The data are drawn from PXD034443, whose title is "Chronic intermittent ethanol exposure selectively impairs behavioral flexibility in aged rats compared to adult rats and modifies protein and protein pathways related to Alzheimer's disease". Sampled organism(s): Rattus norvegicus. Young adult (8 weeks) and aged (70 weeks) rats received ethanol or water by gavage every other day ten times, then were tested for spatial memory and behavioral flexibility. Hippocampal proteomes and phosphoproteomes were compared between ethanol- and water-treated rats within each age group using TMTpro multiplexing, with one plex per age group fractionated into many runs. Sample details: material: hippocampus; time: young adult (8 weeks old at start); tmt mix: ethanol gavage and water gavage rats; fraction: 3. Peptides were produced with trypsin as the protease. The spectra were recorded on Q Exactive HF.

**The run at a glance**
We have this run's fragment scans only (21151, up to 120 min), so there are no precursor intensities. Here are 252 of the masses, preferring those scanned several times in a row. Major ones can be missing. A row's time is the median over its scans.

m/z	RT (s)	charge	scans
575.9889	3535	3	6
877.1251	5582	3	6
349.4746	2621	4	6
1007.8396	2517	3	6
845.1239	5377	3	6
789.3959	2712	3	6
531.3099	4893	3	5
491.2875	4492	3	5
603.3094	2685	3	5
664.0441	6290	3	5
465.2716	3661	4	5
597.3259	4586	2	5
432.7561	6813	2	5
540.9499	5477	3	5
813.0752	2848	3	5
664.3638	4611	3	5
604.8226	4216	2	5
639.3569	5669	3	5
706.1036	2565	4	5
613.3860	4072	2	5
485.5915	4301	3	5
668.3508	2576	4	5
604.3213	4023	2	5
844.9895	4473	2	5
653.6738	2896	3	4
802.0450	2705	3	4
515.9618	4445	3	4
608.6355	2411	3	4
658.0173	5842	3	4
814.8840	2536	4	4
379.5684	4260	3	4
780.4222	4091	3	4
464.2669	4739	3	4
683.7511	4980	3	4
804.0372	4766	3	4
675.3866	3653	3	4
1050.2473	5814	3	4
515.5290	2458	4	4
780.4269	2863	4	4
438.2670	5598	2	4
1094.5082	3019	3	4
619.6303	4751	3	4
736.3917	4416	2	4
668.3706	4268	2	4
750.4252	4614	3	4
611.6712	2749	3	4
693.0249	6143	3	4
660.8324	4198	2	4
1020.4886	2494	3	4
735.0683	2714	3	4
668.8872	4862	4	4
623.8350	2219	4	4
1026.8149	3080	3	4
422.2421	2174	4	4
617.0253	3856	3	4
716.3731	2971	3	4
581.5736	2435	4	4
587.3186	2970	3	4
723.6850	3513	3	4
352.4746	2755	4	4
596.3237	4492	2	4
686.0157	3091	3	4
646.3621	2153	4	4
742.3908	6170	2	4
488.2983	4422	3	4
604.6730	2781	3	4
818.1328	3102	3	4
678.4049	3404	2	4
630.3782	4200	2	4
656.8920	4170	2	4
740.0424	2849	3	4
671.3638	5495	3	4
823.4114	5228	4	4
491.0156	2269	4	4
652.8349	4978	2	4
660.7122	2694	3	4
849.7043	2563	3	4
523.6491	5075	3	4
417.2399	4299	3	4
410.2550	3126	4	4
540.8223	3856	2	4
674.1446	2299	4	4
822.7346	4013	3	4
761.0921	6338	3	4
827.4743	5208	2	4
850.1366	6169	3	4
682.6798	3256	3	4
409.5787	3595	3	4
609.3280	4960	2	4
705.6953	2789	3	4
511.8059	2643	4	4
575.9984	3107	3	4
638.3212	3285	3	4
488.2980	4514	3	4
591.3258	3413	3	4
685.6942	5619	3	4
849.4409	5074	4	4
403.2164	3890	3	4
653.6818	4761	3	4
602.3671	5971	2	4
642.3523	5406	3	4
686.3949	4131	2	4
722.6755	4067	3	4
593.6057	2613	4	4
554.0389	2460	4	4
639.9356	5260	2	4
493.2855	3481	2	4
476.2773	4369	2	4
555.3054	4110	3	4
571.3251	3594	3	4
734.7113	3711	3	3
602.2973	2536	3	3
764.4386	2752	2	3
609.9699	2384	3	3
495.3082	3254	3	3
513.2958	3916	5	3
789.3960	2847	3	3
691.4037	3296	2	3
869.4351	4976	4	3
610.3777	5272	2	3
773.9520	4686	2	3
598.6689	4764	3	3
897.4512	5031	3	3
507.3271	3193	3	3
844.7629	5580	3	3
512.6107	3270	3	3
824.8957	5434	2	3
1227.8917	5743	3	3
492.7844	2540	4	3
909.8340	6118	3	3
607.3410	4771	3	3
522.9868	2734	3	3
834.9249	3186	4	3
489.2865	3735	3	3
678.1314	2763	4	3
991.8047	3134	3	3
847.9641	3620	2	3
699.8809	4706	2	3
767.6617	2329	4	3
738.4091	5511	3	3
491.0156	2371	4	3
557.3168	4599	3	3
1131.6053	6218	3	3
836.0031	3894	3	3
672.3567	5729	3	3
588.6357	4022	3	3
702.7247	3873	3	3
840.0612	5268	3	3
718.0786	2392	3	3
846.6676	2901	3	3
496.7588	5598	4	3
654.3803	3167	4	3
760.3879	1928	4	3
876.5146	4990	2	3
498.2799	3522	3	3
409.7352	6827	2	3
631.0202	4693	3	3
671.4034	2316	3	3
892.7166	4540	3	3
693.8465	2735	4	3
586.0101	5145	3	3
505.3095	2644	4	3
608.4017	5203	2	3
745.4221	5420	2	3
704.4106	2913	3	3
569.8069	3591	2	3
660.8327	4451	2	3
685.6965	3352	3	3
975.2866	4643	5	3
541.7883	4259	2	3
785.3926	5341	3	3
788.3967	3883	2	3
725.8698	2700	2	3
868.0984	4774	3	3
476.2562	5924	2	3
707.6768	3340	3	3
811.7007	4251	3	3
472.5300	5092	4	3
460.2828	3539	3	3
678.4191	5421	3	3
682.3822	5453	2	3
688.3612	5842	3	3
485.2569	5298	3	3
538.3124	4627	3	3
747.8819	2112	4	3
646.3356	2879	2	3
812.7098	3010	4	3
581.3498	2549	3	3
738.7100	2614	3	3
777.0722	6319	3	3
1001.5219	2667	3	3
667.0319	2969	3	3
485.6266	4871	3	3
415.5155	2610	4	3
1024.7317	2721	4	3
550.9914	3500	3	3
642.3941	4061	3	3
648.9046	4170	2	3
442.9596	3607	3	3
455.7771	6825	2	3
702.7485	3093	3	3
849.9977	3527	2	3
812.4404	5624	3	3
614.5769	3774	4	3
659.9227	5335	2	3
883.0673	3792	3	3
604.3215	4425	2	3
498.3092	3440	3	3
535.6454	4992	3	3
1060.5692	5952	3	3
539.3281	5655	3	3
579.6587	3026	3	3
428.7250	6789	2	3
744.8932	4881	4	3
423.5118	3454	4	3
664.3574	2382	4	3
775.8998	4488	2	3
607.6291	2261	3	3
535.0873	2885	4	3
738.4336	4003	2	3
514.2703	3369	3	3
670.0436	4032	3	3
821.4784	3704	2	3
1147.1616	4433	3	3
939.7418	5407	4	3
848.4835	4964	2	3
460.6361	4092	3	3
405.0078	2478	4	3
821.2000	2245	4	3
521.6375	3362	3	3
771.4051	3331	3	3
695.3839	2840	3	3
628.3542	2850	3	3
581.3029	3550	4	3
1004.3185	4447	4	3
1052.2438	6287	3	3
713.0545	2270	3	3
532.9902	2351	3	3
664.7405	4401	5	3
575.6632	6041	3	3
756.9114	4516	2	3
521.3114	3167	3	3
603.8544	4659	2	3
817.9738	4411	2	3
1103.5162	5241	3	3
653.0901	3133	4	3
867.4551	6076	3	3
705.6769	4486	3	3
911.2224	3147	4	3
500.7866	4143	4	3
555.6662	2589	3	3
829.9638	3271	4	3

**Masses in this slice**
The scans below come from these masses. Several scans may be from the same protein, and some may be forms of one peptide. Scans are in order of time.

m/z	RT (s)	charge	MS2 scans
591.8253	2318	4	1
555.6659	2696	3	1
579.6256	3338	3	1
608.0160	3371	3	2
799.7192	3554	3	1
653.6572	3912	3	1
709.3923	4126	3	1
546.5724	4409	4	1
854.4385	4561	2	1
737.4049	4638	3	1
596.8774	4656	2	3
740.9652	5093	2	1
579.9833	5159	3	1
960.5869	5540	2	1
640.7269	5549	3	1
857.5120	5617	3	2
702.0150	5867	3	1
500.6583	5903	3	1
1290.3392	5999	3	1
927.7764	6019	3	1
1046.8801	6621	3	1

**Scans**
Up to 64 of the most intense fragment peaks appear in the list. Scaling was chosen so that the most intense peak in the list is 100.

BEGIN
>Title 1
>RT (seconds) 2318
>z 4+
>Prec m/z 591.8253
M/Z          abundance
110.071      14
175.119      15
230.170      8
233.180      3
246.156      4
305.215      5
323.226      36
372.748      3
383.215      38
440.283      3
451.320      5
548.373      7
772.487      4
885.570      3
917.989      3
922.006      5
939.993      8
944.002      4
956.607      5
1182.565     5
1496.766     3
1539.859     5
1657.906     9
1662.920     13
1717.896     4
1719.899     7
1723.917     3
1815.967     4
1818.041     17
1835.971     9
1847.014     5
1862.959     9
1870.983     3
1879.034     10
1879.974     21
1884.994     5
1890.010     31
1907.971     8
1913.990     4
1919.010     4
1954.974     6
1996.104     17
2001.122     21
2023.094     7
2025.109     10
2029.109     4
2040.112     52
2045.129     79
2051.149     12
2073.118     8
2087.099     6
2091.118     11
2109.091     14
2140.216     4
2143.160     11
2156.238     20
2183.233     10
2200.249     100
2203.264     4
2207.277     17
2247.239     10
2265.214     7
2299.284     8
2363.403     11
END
What each peak is: none
Likeliest peptide: unknown

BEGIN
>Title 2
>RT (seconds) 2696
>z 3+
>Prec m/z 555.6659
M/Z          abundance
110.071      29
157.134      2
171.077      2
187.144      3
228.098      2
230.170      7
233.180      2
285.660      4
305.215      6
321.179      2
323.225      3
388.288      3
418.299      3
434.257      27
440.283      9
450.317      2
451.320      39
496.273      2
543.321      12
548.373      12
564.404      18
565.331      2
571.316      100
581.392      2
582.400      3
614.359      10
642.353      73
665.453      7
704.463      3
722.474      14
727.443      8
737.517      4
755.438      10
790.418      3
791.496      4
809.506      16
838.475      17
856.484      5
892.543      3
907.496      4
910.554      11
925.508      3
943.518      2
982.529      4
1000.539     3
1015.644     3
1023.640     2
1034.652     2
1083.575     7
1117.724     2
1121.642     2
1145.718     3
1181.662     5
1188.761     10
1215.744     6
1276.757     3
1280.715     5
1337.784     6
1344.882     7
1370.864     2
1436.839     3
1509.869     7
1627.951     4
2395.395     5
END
What each peak is:
451.320	y1
564.404	y2
665.453	y3
722.474	y4
809.506	y5
910.554	y6
1023.640	y7
434.257	b1
571.316	b2
642.353	b3
755.438	b4
856.484	b5
943.518	b6
1000.539	b7
704.463	y4-H2O
791.496	y5-H2O
892.543	y6-H2O
838.475	b5-H2O
925.508	b6-H2O
982.529	b7-H2O
1083.575	b8-H2O
543.321	a2
614.359	a3
727.443	a4
110.071	immonium H
305.215	whole tag
Likeliest peptide: [+304.2071]-EHALTSGTIK[+304.2071] (confidence 99%)
Source protein: Elongin-C (Eloc, P83941)

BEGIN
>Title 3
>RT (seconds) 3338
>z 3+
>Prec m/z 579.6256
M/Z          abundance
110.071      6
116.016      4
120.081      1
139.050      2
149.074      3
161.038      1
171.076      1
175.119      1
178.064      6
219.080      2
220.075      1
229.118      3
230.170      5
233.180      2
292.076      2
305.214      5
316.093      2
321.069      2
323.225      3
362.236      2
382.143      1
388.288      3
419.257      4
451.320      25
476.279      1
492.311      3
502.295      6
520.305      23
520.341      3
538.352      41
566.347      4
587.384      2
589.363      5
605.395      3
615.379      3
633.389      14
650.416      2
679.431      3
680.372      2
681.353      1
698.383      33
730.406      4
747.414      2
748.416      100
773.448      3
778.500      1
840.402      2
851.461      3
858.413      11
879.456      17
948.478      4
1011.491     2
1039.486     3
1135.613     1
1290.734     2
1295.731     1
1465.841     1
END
What each peak is:
451.320	y1
538.352	y2
698.383	y3
858.413	y4
362.236	b1
419.257	b2
520.305	b3
633.389	b4
748.416	b5
879.456	b6
1039.486	b7
520.341	y2-H2O
680.372	y3-H2O
681.353	y3-NH3
840.402	y4-H2O
502.295	b3-H2O
615.379	b4-H2O
730.406	b5-H2O
492.311	a3
605.395	a4
851.461	a6
1011.491	a7
229.118	LD internal
292.076	MC[+57.0215] internal
321.069	C[+57.0215]C[+57.0215] internal
305.214	whole tag
Likeliest peptide: [+304.2071]-GGTLDMC[+57.0215]C[+57.0215]SK[+304.2071] (confidence 99%)
Source protein: protein-tyrosine-phosphatase (Ptpn5, A0A0G2QC31)

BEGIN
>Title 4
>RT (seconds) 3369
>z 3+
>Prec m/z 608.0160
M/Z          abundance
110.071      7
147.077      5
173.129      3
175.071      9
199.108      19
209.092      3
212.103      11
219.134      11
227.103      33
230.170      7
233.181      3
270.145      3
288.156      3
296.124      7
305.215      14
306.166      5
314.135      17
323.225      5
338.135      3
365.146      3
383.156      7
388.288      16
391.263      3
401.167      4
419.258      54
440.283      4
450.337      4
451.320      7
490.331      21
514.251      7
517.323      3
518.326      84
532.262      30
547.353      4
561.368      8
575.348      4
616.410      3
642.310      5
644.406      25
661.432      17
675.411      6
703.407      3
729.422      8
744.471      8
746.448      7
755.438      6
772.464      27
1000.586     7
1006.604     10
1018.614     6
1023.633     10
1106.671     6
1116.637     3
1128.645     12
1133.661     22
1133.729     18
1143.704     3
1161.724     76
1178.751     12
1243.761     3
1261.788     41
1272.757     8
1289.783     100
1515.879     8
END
What each peak is:
219.134	y2
306.166	y3
532.262	y5
419.258	b1
518.326	b2
729.422	b4
1161.724	b5
1289.783	b6
1515.879	b8
288.156	y3-H2O
514.251	y5-H2O
642.310	y6-H2O
1143.704	b5-H2O
1272.757	b6-NH3
391.263	a1
490.331	a2
1133.729	a5
1261.788	a6
147.077	SS-CO internal
175.071	SS internal
199.108	PE-CO internal
209.092	PE-H2O internal
212.103	PN internal
227.103	PE internal
296.124	PES-H2O internal
314.135	PES internal
401.167	PESS internal
547.353	NK[+304.2071] internal
561.368	K[+304.2071]Q internal
644.406	PNK[+304.2071] internal
675.411	NK[+304.2071]Q internal
772.464	PNK[+304.2071]Q internal
305.215	whole tag
Likeliest peptide: [+304.2071]-NVPNK[+304.2071]QPESSL as its M+1 isotope (confidence 99%)
Source protein: Proton-coupled zinc antiporter SLC30A1 (Slc30a1, Q62720)

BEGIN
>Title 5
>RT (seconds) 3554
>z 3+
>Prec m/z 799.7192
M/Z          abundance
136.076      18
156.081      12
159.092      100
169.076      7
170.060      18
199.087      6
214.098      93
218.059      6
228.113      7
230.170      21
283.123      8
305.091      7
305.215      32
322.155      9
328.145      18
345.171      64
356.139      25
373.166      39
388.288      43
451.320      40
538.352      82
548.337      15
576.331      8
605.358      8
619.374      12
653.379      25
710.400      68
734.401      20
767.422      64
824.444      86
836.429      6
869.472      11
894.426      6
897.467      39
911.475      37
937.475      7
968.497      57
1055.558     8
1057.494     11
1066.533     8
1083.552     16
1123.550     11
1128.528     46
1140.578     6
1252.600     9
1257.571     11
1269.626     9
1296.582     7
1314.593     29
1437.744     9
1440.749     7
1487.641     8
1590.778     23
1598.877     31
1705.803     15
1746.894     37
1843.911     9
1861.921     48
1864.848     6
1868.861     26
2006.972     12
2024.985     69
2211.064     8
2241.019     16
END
What each peak is:
451.320	y1
538.352	y2
653.379	y3
710.400	y4
767.422	y5
824.444	y6
911.475	y7
968.497	y8
1128.528	y9
1257.571	y10
1314.593	y11
1746.894	y12
1861.921	y13
2024.985	y14
2211.064	y15
373.166	b2
1083.552	b5
1140.578	b6
1269.626	b7
1296.582	y11-H2O
1843.911	y13-H2O
2006.972	y14-H2O
1066.533	b5-NH3
1123.550	b6-NH3
1252.600	b7-NH3
345.171	a2
1055.558	a5
218.059	C[+57.0215]G internal
305.091	C[+57.0215]GS internal
548.337	DK[+304.2071] internal
605.358	DK[+304.2071]G internal
619.374	K[+304.2071]GE internal
734.401	DK[+304.2071]GE internal
136.076	immonium Y
159.092	immonium W
305.215	whole tag
Likeliest peptide: WWYDK[+304.2071]GEC[+57.0215]GSGGGDSK[+304.2071] (confidence 99%)
Source protein: Glutamate receptor 2 (Gria2, P19491) (or a close relative)

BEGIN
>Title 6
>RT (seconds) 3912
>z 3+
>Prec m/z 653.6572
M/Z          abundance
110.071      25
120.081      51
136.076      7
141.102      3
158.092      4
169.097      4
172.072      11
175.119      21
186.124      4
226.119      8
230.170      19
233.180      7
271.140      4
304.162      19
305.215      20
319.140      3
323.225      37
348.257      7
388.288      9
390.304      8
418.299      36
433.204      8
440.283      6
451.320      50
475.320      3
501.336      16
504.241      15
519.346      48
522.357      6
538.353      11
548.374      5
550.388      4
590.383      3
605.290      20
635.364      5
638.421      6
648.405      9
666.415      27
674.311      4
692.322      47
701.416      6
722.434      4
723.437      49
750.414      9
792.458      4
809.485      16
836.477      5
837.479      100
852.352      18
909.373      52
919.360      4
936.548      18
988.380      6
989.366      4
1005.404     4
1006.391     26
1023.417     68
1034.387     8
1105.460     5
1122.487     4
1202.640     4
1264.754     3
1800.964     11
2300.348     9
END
What each peak is:
175.119	y1
304.162	y2
433.204	y3
504.241	y4
605.290	y5
692.322	y6
852.352	y7
909.373	y8
1023.417	y9
1122.487	y10
418.299	b1
519.346	b2
666.415	b3
723.437	b4
837.479	b5
936.548	b6
158.092	y1-NH3
674.311	y6-H2O
1005.404	y9-H2O
1006.391	y9-NH3
1105.460	y10-NH3
501.336	b2-H2O
648.405	b3-H2O
390.304	a1
638.421	a3
809.485	a5
172.072	GN internal
271.140	GNV internal
319.140	FGN internal
120.081	immonium F
305.215	whole tag
Likeliest peptide: [+304.2071]-ITFGNVNGC[+57.0215]STAEER (confidence 99%)
Source protein: Ankyrin repeat domain 13a (Ankrd13a, A0A8I5ZL63)

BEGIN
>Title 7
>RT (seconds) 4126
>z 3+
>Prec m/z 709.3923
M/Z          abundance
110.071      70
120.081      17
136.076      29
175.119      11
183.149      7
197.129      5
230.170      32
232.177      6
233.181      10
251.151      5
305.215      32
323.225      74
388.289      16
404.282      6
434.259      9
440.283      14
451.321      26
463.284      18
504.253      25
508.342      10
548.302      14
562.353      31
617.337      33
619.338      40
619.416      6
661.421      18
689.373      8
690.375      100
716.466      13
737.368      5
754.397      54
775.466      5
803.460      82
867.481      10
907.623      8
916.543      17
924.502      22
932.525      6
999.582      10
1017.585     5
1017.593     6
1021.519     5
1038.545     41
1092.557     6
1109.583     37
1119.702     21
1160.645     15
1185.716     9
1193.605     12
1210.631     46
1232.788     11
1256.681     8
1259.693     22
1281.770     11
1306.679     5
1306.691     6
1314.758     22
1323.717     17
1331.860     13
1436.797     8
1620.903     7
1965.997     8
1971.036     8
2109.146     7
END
What each peak is:
175.119	y1
504.253	y4
617.337	y5
754.397	y6
867.481	y7
924.502	y8
1038.545	y9
1109.583	y10
1210.631	y11
1323.717	y12
1436.797	y13
434.259	b1
548.302	b2
619.338	b3
690.375	b4
803.460	b5
916.543	b6
1017.593	b7
1259.693	b10
737.368	y6-NH3
1021.519	y9-NH3
1092.557	y10-NH3
1193.605	y11-NH3
1306.691	y12-NH3
999.582	b7-H2O
775.466	a5
251.151	LH internal
110.071	immonium H
305.215	whole tag
Likeliest peptide: [+304.2071]-ENAALLTANGLHLSQNR (confidence 99%)
Source protein: Synaptopodin (Synpo, Q9Z327)

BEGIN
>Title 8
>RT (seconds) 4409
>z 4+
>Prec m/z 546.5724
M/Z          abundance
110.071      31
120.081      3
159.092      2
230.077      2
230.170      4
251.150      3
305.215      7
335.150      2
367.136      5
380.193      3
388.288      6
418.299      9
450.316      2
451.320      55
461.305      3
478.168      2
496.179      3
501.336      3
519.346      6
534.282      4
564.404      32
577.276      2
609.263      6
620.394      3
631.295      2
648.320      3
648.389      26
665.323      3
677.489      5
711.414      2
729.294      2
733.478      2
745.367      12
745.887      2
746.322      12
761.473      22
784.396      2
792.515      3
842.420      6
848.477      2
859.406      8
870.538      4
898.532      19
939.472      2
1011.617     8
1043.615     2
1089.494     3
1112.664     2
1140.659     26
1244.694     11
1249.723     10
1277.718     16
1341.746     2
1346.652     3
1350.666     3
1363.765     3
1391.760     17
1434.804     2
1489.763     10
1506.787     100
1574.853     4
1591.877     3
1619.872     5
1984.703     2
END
What each peak is:
451.320	y1
564.404	y2
677.489	y3
792.515	y4
1043.615	y6
418.299	b1
519.346	b2
648.389	b3
761.473	b4
898.532	b5
1011.617	b6
1140.659	b7
1277.718	b8
1391.760	b9
1506.787	b10
1619.872	b11
501.336	b2-H2O
1489.763	b10-NH3
620.394	a3
733.478	a4
870.538	a5
1112.664	a7
1249.723	a8
1363.765	a9
1591.877	a11
230.077	ND internal
251.150	LH internal
367.136	HND internal
380.193	ELH internal
496.179	EHND internal
110.071	immonium H
305.215	whole tag
Likeliest peptide: [+304.2071]-LTELHLEHNDLIK[+304.2071] (confidence 99%)
Source protein: Leucine-rich repeat transmembrane neuronal protein 1 (Lrrtm1, D4A6D8)

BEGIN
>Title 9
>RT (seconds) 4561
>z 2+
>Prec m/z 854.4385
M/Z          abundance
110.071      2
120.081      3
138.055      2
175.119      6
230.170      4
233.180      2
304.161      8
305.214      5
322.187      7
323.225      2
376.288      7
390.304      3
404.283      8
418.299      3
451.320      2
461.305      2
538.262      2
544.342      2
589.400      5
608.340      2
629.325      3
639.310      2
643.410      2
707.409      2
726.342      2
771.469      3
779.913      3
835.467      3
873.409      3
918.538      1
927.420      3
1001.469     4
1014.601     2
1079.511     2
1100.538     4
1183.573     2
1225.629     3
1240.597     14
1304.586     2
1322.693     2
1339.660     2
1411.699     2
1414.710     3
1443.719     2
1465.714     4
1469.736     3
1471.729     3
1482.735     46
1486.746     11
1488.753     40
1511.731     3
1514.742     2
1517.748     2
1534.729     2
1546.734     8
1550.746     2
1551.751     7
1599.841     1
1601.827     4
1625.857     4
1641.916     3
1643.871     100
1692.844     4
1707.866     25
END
What each peak is:
175.119	y1
322.187	y2
538.262	y4
639.310	y5
726.342	y6
873.409	y7
1001.469	y8
1100.538	y9
1304.586	y11
404.283	b1
461.305	b2
608.340	b3
707.409	b4
835.467	b5
1183.573	y10-CH4SO
1240.597	y11-CH4SO
544.342	b3-CH4SO
643.410	b4-CH4SO
771.469	b5-CH4SO
918.538	b6-CH4SO
1322.693	b10-CH4SO
376.288	a1
1707.866	parent
120.081	immonium F
305.214	whole tag
Likeliest peptide: [+304.2071]-VGM[+15.9949]VQFSTSEFR (confidence 99%)
Source protein: Glutamate receptor 2 (Gria2, P19491)

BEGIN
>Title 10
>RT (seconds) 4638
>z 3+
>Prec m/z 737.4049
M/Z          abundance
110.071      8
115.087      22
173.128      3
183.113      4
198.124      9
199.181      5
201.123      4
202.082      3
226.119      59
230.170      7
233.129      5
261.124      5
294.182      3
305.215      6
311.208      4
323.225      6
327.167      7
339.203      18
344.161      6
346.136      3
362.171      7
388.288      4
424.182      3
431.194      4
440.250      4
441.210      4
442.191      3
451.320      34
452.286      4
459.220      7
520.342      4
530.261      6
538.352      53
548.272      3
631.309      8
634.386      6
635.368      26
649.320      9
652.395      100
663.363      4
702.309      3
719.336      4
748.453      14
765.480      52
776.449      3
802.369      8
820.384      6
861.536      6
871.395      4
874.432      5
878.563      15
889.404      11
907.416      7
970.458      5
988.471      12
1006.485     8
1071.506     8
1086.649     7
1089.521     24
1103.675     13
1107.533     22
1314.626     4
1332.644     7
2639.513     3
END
What each peak is:
451.320	y1
538.352	y2
652.395	y3
765.480	y4
878.563	y5
1103.675	y7
201.123	b2
459.220	b5
719.336	b7
820.384	b8
907.416	b9
1006.485	b10
1107.533	b11
1332.644	b13
520.342	y2-H2O
634.386	y3-H2O
635.368	y3-NH3
748.453	y4-NH3
861.536	y5-NH3
1086.649	y7-NH3
183.113	b2-H2O
327.167	b4-H2O
441.210	b5-H2O
442.191	b5-NH3
702.309	b7-NH3
802.369	b8-H2O
889.404	b9-H2O
988.471	b10-H2O
1089.521	b11-H2O
1314.626	b13-H2O
173.128	a2
198.124	PQ-CO internal
202.082	SN internal
226.119	PQ internal
233.129	PY-CO internal
261.124	PY internal
339.203	PQI internal
344.161	PYT-H2O internal
346.136	SGSN internal
362.171	PYT internal
440.250	TPQI internal
452.286	PQII internal
548.272	PYTSV internal
649.320	PYTSVT internal
305.215	whole tag
Likeliest peptide: LSGSNPYTSVTPQIINSK[+304.2071] (confidence 99%)
Source protein: Alpha-actinin-4 (Actn4, Q9QXQ0)

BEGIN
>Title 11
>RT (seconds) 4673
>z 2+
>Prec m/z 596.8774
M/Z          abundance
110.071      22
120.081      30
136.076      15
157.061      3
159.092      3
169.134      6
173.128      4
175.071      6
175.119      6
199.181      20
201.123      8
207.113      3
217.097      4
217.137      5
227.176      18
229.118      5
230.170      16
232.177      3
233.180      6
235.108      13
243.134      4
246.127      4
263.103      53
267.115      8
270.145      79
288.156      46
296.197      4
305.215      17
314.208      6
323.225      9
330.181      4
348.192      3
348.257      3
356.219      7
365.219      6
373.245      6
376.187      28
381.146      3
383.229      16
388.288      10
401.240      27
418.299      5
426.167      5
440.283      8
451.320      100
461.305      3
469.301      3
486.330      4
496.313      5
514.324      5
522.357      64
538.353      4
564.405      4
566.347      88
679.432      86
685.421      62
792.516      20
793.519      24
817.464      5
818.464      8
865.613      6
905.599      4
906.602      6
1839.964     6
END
What each peak is:
451.320	y1
566.347	y2
679.432	y3
792.516	y4
905.599	y5
175.071	b2
288.156	b3
401.240	b4
514.324	b5
157.061	b2-H2O
270.145	b3-H2O
383.229	b4-H2O
496.313	b5-H2O
373.245	a4
486.330	a5
173.128	SI-CO internal
199.181	IL-CO internal
201.123	SI internal
227.176	IL internal
229.118	ID internal
296.197	SIL-H2O internal
314.208	SIL internal
305.215	whole tag
Likeliest peptide: SSILLIDK[+304.2071] (confidence 99%)
Source protein: Synaptopodin (Synpo, Q9Z327)

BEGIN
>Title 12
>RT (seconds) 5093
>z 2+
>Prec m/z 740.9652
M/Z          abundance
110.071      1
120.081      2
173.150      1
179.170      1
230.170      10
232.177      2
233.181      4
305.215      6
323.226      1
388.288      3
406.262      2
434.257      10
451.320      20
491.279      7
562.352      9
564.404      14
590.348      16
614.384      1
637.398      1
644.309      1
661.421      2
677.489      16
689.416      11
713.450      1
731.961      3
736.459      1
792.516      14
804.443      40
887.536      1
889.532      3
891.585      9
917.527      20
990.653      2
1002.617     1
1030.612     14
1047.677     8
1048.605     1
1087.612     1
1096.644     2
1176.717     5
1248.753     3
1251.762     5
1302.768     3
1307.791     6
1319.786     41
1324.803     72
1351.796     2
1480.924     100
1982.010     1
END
What each peak is:
451.320	y1
564.404	y2
677.489	y3
792.516	y4
891.585	y5
990.653	y6
1047.677	y7
434.257	b1
491.279	b2
590.348	b3
689.416	b4
804.443	b5
917.527	b6
1030.612	b7
406.262	a1
562.352	a3
661.421	a4
889.532	a6
1002.617	a7
731.961	parent-H2O++
1480.924	parent
305.215	whole tag
Likeliest peptide: [+304.2071]-EGVVDILK[+304.2071] (confidence 99%)
Source protein: protein-tyrosine-phosphatase (Ptpn5, A0A0G2QC31)

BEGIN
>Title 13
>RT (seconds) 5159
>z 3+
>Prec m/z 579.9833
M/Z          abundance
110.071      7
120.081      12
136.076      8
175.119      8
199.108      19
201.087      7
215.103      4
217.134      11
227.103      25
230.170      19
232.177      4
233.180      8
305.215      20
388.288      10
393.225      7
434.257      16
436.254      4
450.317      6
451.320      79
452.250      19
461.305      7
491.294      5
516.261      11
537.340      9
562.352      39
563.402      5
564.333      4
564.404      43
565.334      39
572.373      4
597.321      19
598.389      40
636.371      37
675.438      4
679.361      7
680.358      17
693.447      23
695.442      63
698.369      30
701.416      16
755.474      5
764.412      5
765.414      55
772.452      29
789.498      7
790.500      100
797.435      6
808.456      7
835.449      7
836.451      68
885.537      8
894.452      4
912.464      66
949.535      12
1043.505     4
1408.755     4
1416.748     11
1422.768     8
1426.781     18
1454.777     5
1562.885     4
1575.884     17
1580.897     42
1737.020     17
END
What each peak is:
451.320	y1
598.389	y2
695.442	y3
434.257	b1
597.321	b2
698.369	b3
797.435	b4
912.464	b5
1043.505	b6
680.358	b3-H2O
894.452	b5-H2O
120.081	immonium F
136.076	immonium Y
305.215	whole tag
Likeliest peptide: [+304.2071]-EYTVDMPFK[+304.2071] (confidence 99%)
Source protein: Serpin family B member 9 (Serpinb9, A0A8I6A0T8)
Likely co-fragmented peptide: [+304.2071]-M[+15.9949]IAEAIPELK[+304.2071] [z=3] - y2 564.404, b2 565.334, b3 636.371, y3 693.447, b4 765.414, y4 790.500, b5 836.451, b6 949.535

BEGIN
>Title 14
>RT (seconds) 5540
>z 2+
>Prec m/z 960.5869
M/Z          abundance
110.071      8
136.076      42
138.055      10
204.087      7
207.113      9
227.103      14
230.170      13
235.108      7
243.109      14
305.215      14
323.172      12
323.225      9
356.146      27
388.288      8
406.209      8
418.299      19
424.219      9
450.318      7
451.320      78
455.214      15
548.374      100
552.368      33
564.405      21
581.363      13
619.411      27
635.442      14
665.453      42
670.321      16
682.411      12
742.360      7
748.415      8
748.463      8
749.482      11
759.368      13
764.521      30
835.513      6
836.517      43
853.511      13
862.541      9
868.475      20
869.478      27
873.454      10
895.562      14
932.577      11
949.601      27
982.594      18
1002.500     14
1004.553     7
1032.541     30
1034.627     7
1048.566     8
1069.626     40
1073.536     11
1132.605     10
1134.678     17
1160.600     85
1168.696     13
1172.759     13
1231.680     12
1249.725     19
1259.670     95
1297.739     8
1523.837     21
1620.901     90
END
What each peak is:
451.320	y1
564.405	y2
1172.759	y8
748.415	b5
305.215	whole tag
Likeliest peptide: [+304.2071]-AEGSVPAVVIEIK[+304.2071] (confidence 60%)
Source protein: Proton-coupled zinc antiporter SLC30A1 (Slc30a1, Q62720), if the peptide is right
Likely co-fragmented peptide: [+304.2071]-LYTEGYQVPPGATYTAIEAPK[+304.2071] [z=3] - y2 548.374, b2 581.363, y3 619.411, b3 682.411, b5 868.475, y6 932.577, y9 1297.739

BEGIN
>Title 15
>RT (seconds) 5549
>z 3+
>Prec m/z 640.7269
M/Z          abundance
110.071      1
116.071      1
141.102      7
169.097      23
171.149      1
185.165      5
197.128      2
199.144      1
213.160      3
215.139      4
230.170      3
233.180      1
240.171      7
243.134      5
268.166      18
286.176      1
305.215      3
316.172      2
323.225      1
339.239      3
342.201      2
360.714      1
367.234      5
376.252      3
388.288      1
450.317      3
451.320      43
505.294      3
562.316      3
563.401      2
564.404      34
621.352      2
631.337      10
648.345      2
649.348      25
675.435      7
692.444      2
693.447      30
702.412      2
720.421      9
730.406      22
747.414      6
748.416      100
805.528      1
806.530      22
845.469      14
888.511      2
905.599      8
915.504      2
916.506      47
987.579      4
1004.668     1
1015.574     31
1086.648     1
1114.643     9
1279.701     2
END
What each peak is:
451.320	y1
564.404	y2
693.447	y3
806.530	y4
905.599	y5
1004.668	y6
376.252	b1
505.294	b2
562.316	b3
649.348	b4
748.416	b5
845.469	b6
916.506	b7
1015.574	b8
1114.643	b9
675.435	y3-H2O
631.337	b4-H2O
730.406	b5-H2O
621.352	a4
720.421	a5
888.511	a7
987.579	a8
1086.648	a9
141.102	PA-CO internal
169.097	PA internal
171.149	VV-CO internal
185.165	VI-CO internal
197.128	VP internal
199.144	VV internal
213.160	VI internal
215.139	IE-CO internal
243.134	IE internal
268.166	VPA internal
342.201	VIE internal
367.234	VPAV internal
305.215	whole tag
Likeliest peptide: [+304.2071]-AEGSVPAVVIEIK[+304.2071] (confidence 99%)
Source protein: Proton-coupled zinc antiporter SLC30A1 (Slc30a1, Q62720)

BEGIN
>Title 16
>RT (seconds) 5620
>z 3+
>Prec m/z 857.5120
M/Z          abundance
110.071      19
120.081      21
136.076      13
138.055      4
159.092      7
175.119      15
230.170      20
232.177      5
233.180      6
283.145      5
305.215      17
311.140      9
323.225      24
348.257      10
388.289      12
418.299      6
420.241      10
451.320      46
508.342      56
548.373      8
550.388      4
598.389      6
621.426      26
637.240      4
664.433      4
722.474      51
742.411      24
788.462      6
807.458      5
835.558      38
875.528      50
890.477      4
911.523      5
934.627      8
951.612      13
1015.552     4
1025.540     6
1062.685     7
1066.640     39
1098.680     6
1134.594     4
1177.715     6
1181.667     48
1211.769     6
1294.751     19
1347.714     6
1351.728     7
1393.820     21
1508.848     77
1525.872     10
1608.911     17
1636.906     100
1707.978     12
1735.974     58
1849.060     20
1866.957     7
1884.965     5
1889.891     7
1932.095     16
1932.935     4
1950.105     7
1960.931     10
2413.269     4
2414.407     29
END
What each peak is:
451.320	y1
508.342	y2
621.426	y3
722.474	y4
835.558	y5
934.627	y6
1062.685	y7
1177.715	y8
420.241	b1
951.612	b3
1066.640	b4
1181.667	b5
1294.751	b6
1393.820	b7
1508.848	b8
1636.906	b9
1735.974	b10
1849.060	b11
1950.105	b12
1932.095	b12-H2O
1608.911	a9
1707.978	a10
305.215	whole tag
Likeliest peptide: [+304.2071]-DK[+304.2071]VN[+0.9840]DIVDQVITIGK[+304.2071] (confidence 99%)
Source protein: Glutamate receptor 2 (Gria2, P19491)

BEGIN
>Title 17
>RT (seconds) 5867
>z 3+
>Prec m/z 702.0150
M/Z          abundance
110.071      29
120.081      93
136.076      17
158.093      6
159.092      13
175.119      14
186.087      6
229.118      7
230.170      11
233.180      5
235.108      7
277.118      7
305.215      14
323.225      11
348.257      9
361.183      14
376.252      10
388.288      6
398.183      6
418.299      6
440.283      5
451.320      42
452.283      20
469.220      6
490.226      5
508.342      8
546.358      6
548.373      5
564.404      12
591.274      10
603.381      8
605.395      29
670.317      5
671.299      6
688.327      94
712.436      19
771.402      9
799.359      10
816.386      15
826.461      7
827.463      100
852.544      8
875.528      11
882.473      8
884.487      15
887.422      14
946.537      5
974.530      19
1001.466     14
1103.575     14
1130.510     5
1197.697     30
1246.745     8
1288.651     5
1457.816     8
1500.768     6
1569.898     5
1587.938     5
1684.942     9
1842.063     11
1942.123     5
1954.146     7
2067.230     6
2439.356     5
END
What each peak is:
175.119	y1
361.183	y3
490.226	y4
591.274	y5
688.327	y6
816.386	y7
887.422	y8
1001.466	y9
1130.510	y10
452.283	b1
712.436	b3
827.463	b4
974.530	b5
1103.575	b6
1288.651	b8
158.093	y1-NH3
670.317	y6-H2O
671.299	y6-NH3
799.359	y7-NH3
946.537	a5
186.087	NA internal
229.118	LD internal
277.118	FE internal
120.081	immonium F
305.215	whole tag
Likeliest peptide: [+304.2071]-FFLDFENAQPTEGER (confidence 99%)
Source protein: CYFIP related Rac1 interactor A (Cyria, A6HAQ2)

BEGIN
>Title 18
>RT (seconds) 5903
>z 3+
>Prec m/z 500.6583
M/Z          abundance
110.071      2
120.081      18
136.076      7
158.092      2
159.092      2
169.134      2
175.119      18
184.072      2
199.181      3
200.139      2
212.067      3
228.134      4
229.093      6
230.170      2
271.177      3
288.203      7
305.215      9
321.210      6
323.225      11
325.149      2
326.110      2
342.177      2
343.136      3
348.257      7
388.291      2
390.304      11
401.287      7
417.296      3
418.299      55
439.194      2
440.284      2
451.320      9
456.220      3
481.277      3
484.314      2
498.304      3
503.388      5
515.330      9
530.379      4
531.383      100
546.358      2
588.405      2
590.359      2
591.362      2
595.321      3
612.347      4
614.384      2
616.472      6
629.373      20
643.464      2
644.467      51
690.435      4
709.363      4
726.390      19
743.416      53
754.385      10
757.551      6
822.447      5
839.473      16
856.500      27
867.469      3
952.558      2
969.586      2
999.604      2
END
What each peak is:
175.119	y1
288.203	y2
401.287	y3
515.330	y4
629.373	y5
743.416	y6
856.500	y7
969.586	y8
418.299	b1
531.383	b2
644.467	b3
757.551	b4
158.092	y1-NH3
271.177	y2-NH3
498.304	y4-NH3
612.347	y5-NH3
726.390	y6-NH3
839.473	y7-NH3
952.558	y8-NH3
390.304	a1
503.388	a2
616.472	a3
200.139	LN-CO internal
228.134	LN internal
229.093	NN internal
342.177	LNN internal
343.136	NNN internal
456.220	LNNN internal
305.215	whole tag
Likeliest peptide: [+304.2071]-ILILNNNLLR (confidence 99%)
Source protein: SLIT and NTRK-like family, member 1 (Slitrk1, D3Z8D8)

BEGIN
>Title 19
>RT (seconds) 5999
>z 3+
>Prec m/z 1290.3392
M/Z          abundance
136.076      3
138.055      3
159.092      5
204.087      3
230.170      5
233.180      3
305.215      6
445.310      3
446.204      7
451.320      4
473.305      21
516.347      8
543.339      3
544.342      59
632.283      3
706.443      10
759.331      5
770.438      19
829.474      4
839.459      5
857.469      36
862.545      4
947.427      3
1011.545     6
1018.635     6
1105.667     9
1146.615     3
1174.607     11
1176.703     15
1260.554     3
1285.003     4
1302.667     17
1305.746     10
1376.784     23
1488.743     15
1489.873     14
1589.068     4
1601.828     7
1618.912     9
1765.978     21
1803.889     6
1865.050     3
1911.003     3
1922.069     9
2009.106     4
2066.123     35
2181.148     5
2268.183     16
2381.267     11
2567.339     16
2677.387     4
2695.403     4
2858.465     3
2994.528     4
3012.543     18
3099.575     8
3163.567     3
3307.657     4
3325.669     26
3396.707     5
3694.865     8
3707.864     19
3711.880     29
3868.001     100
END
What each peak is:
451.320	y1
706.443	y4
862.545	y5
1018.635	y7
1105.667	y8
1176.703	y9
1305.746	y10
1376.784	y11
1489.873	y12
1618.912	y13
1765.978	y14
1865.050	y15
1922.069	y16
2009.106	y17
2066.123	y18
2181.148	y19
2268.183	y20
2381.267	y21
2567.339	y22
2695.403	y23
2858.465	y24
3012.543	y26
3099.575	y27
3325.669	y29
3396.707	y30
473.305	b2
544.342	b3
770.438	b5
857.469	b6
1011.545	b8
1174.607	b9
1302.667	b10
1488.743	b11
1601.828	b12
1803.889	b14
3163.567	b28
2677.387	y23-H2O
2994.528	y26-H2O
3307.657	y29-H2O
839.459	b6-H2O
445.310	a2
516.347	a3
829.474	a6
1146.615	a9
446.204	PGYQ internal
632.283	PGYQW internal
136.076	immonium Y
159.092	immonium W
305.215	whole tag
Likeliest peptide: [+304.2071]-PAAPESPGYQWLSDGSGVFEIAEASGVRPGTK[+304.2071] (confidence 99%)
Source protein: Heat shock protein 75 kDa, mitochondrial (Trap1, Q5XHZ0)

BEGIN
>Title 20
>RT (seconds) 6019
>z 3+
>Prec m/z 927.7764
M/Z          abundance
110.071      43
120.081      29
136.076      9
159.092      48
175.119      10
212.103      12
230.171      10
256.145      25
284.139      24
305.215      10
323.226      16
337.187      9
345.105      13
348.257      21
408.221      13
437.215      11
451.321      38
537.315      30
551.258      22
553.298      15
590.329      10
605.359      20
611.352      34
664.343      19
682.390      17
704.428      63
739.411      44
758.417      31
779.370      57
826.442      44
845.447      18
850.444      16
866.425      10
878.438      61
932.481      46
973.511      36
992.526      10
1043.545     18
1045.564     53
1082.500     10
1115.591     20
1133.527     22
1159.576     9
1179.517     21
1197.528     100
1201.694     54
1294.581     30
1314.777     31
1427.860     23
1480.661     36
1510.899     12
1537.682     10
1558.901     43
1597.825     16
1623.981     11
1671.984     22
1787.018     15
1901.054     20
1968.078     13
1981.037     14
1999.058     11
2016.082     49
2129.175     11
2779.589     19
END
What each peak is:
451.321	y1
611.352	y2
682.390	y3
739.411	y4
826.442	y5
973.511	y6
1115.591	y8
553.298	b2
866.425	b5
1082.500	b7
1197.528	b8
1294.581	b9
1480.661	b10
1133.527	b8-CH4SO
1179.517	b8-H2O
120.081	immonium F
159.092	immonium W
305.215	whole tag
Likeliest peptide: [+304.2071]-M[+15.9949]TPTDDTDPWWAAFSGAC[+57.0215]K[+304.2071] (confidence 99%)
Source protein: Aminoacylase-1A (Acy1a, Q6AYS7) (or a close relative)

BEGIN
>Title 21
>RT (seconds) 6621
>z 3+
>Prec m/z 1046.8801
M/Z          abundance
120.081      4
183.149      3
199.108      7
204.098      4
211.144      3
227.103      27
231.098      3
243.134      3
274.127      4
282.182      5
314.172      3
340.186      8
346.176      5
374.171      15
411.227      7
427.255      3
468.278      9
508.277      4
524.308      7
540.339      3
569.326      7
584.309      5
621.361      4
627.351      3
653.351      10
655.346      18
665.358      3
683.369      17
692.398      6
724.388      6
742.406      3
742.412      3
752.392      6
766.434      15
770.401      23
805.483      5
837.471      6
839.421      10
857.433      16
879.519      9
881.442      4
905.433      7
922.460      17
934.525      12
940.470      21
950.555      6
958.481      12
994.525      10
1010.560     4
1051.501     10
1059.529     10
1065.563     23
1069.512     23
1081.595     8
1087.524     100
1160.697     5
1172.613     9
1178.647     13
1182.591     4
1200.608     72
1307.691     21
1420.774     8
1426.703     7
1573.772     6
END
What each peak is:
204.098	y2
468.278	b1
569.326	b2
683.369	b3
770.401	b4
857.433	b5
958.481	b6
1087.524	b7
1200.608	b8
1426.703	b10
1573.772	b11
665.358	b3-H2O
752.392	b4-H2O
839.421	b5-H2O
940.470	b6-H2O
1069.512	b7-H2O
1182.591	b8-H2O
742.406	a4
1059.529	a7
1172.613	a8
183.149	IP-CO internal
199.108	PE-CO internal
211.144	IP internal
227.103	PE internal
231.098	TE internal
243.134	EI internal
282.182	PIA internal
314.172	EIA internal
340.186	EIP internal
374.171	PEF internal
411.227	IAPE internal
427.255	EIAL internal
508.277	PIAPE internal
524.308	PEIAL internal
584.309	PEFPI internal
621.361	PIAPEI internal
653.351	PEIALE internal
655.346	PEFPIA internal
120.081	immonium F
Likeliest peptide: [+304.2071]-YTNSSTEIPEFPIAPEIALELLMAAN (confidence 90%)
Source protein: Elongin-C (Eloc, P83941)

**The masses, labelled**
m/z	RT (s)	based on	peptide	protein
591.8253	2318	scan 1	unknown	-
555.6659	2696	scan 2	[+304.2071]-EHALTSGTIK[+304.2071]	Eloc
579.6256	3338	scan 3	[+304.2071]-GGTLDMC[+57.0215]C[+57.0215]SK[+304.2071]	Ptpn5
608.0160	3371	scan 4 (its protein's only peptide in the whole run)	[+304.2071]-NVPNK[+304.2071]QPESSL as its M+1 isotope	Slc30a1 (rests on one peptide)
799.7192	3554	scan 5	WWYDK[+304.2071]GEC[+57.0215]GSGGGDSK[+304.2071]	Gria2 (or a close relative)
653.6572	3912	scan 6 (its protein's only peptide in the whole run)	[+304.2071]-ITFGNVNGC[+57.0215]STAEER	Ankrd13a (rests on one peptide)
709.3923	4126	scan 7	[+304.2071]-ENAALLTANGLHLSQNR	Synpo
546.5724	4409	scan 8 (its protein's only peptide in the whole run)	[+304.2071]-LTELHLEHNDLIK[+304.2071]	Lrrtm1 (rests on one peptide)
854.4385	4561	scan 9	[+304.2071]-VGM[+15.9949]VQFSTSEFR	Gria2
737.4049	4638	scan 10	LSGSNPYTSVTPQIINSK[+304.2071]	Actn4
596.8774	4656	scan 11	SSILLIDK[+304.2071]	Synpo
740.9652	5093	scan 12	[+304.2071]-EGVVDILK[+304.2071]	Ptpn5
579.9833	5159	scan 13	[+304.2071]-EYTVDMPFK[+304.2071]	Serpinb9
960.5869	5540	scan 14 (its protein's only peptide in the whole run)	[+304.2071]-AEGSVPAVVIEIK[+304.2071] (uncertain)	Slc30a1, if the peptide is right (rests on one peptide)
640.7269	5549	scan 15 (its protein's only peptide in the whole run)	[+304.2071]-AEGSVPAVVIEIK[+304.2071]	Slc30a1 (rests on one peptide)
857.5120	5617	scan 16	[+304.2071]-DK[+304.2071]VN[+0.9840]DIVDQVITIGK[+304.2071]	Gria2
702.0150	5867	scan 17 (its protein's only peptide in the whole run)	[+304.2071]-FFLDFENAQPTEGER	Cyria (rests on one peptide)
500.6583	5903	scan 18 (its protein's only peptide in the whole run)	[+304.2071]-ILILNNNLLR	Slitrk1 (rests on one peptide)
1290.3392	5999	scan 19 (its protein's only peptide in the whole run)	[+304.2071]-PAAPESPGYQWLSDGSGVFEIAEASGVRPGTK[+304.2071]	Trap1 (rests on one peptide)
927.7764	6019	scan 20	[+304.2071]-M[+15.9949]TPTDDTDPWWAAFSGAC[+57.0215]K[+304.2071]	Acy1a (or a close relative)
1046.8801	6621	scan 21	[+304.2071]-YTNSSTEIPEFPIAPEIALELLMAAN	Eloc

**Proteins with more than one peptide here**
- Scans 2 and 21: 2 peptides of Elongin-C (Eloc, P83941). These scans cover residues 34-43 and 83-108 of its 112 residues.
- Scans 3 and 12: 2 peptides of protein-tyrosine-phosphatase (Ptpn5, A0A0G2QC31). These scans cover residues 40-49 and 538-545 of its 584 residues.
- Scans 4 and 15: 2 peptides of Proton-coupled zinc antiporter SLC30A1 (Slc30a1, Q62720). These scans cover residues 484-507 of its 507 residues. Scan 14 may belong here too.
- Scans 5, 9 and 16: 3 peptides of Glutamate receptor 2 (Gria2, P19491). These scans cover residues 46-57, 214-228 and 787-802 of its 883 residues. 1 of the peptides could also come from a close relative.
- Scans 7 and 11: 2 peptides of Synaptopodin (Synpo, Q9Z327). These scans cover residues 271-287 and 385-392 of its 931 residues.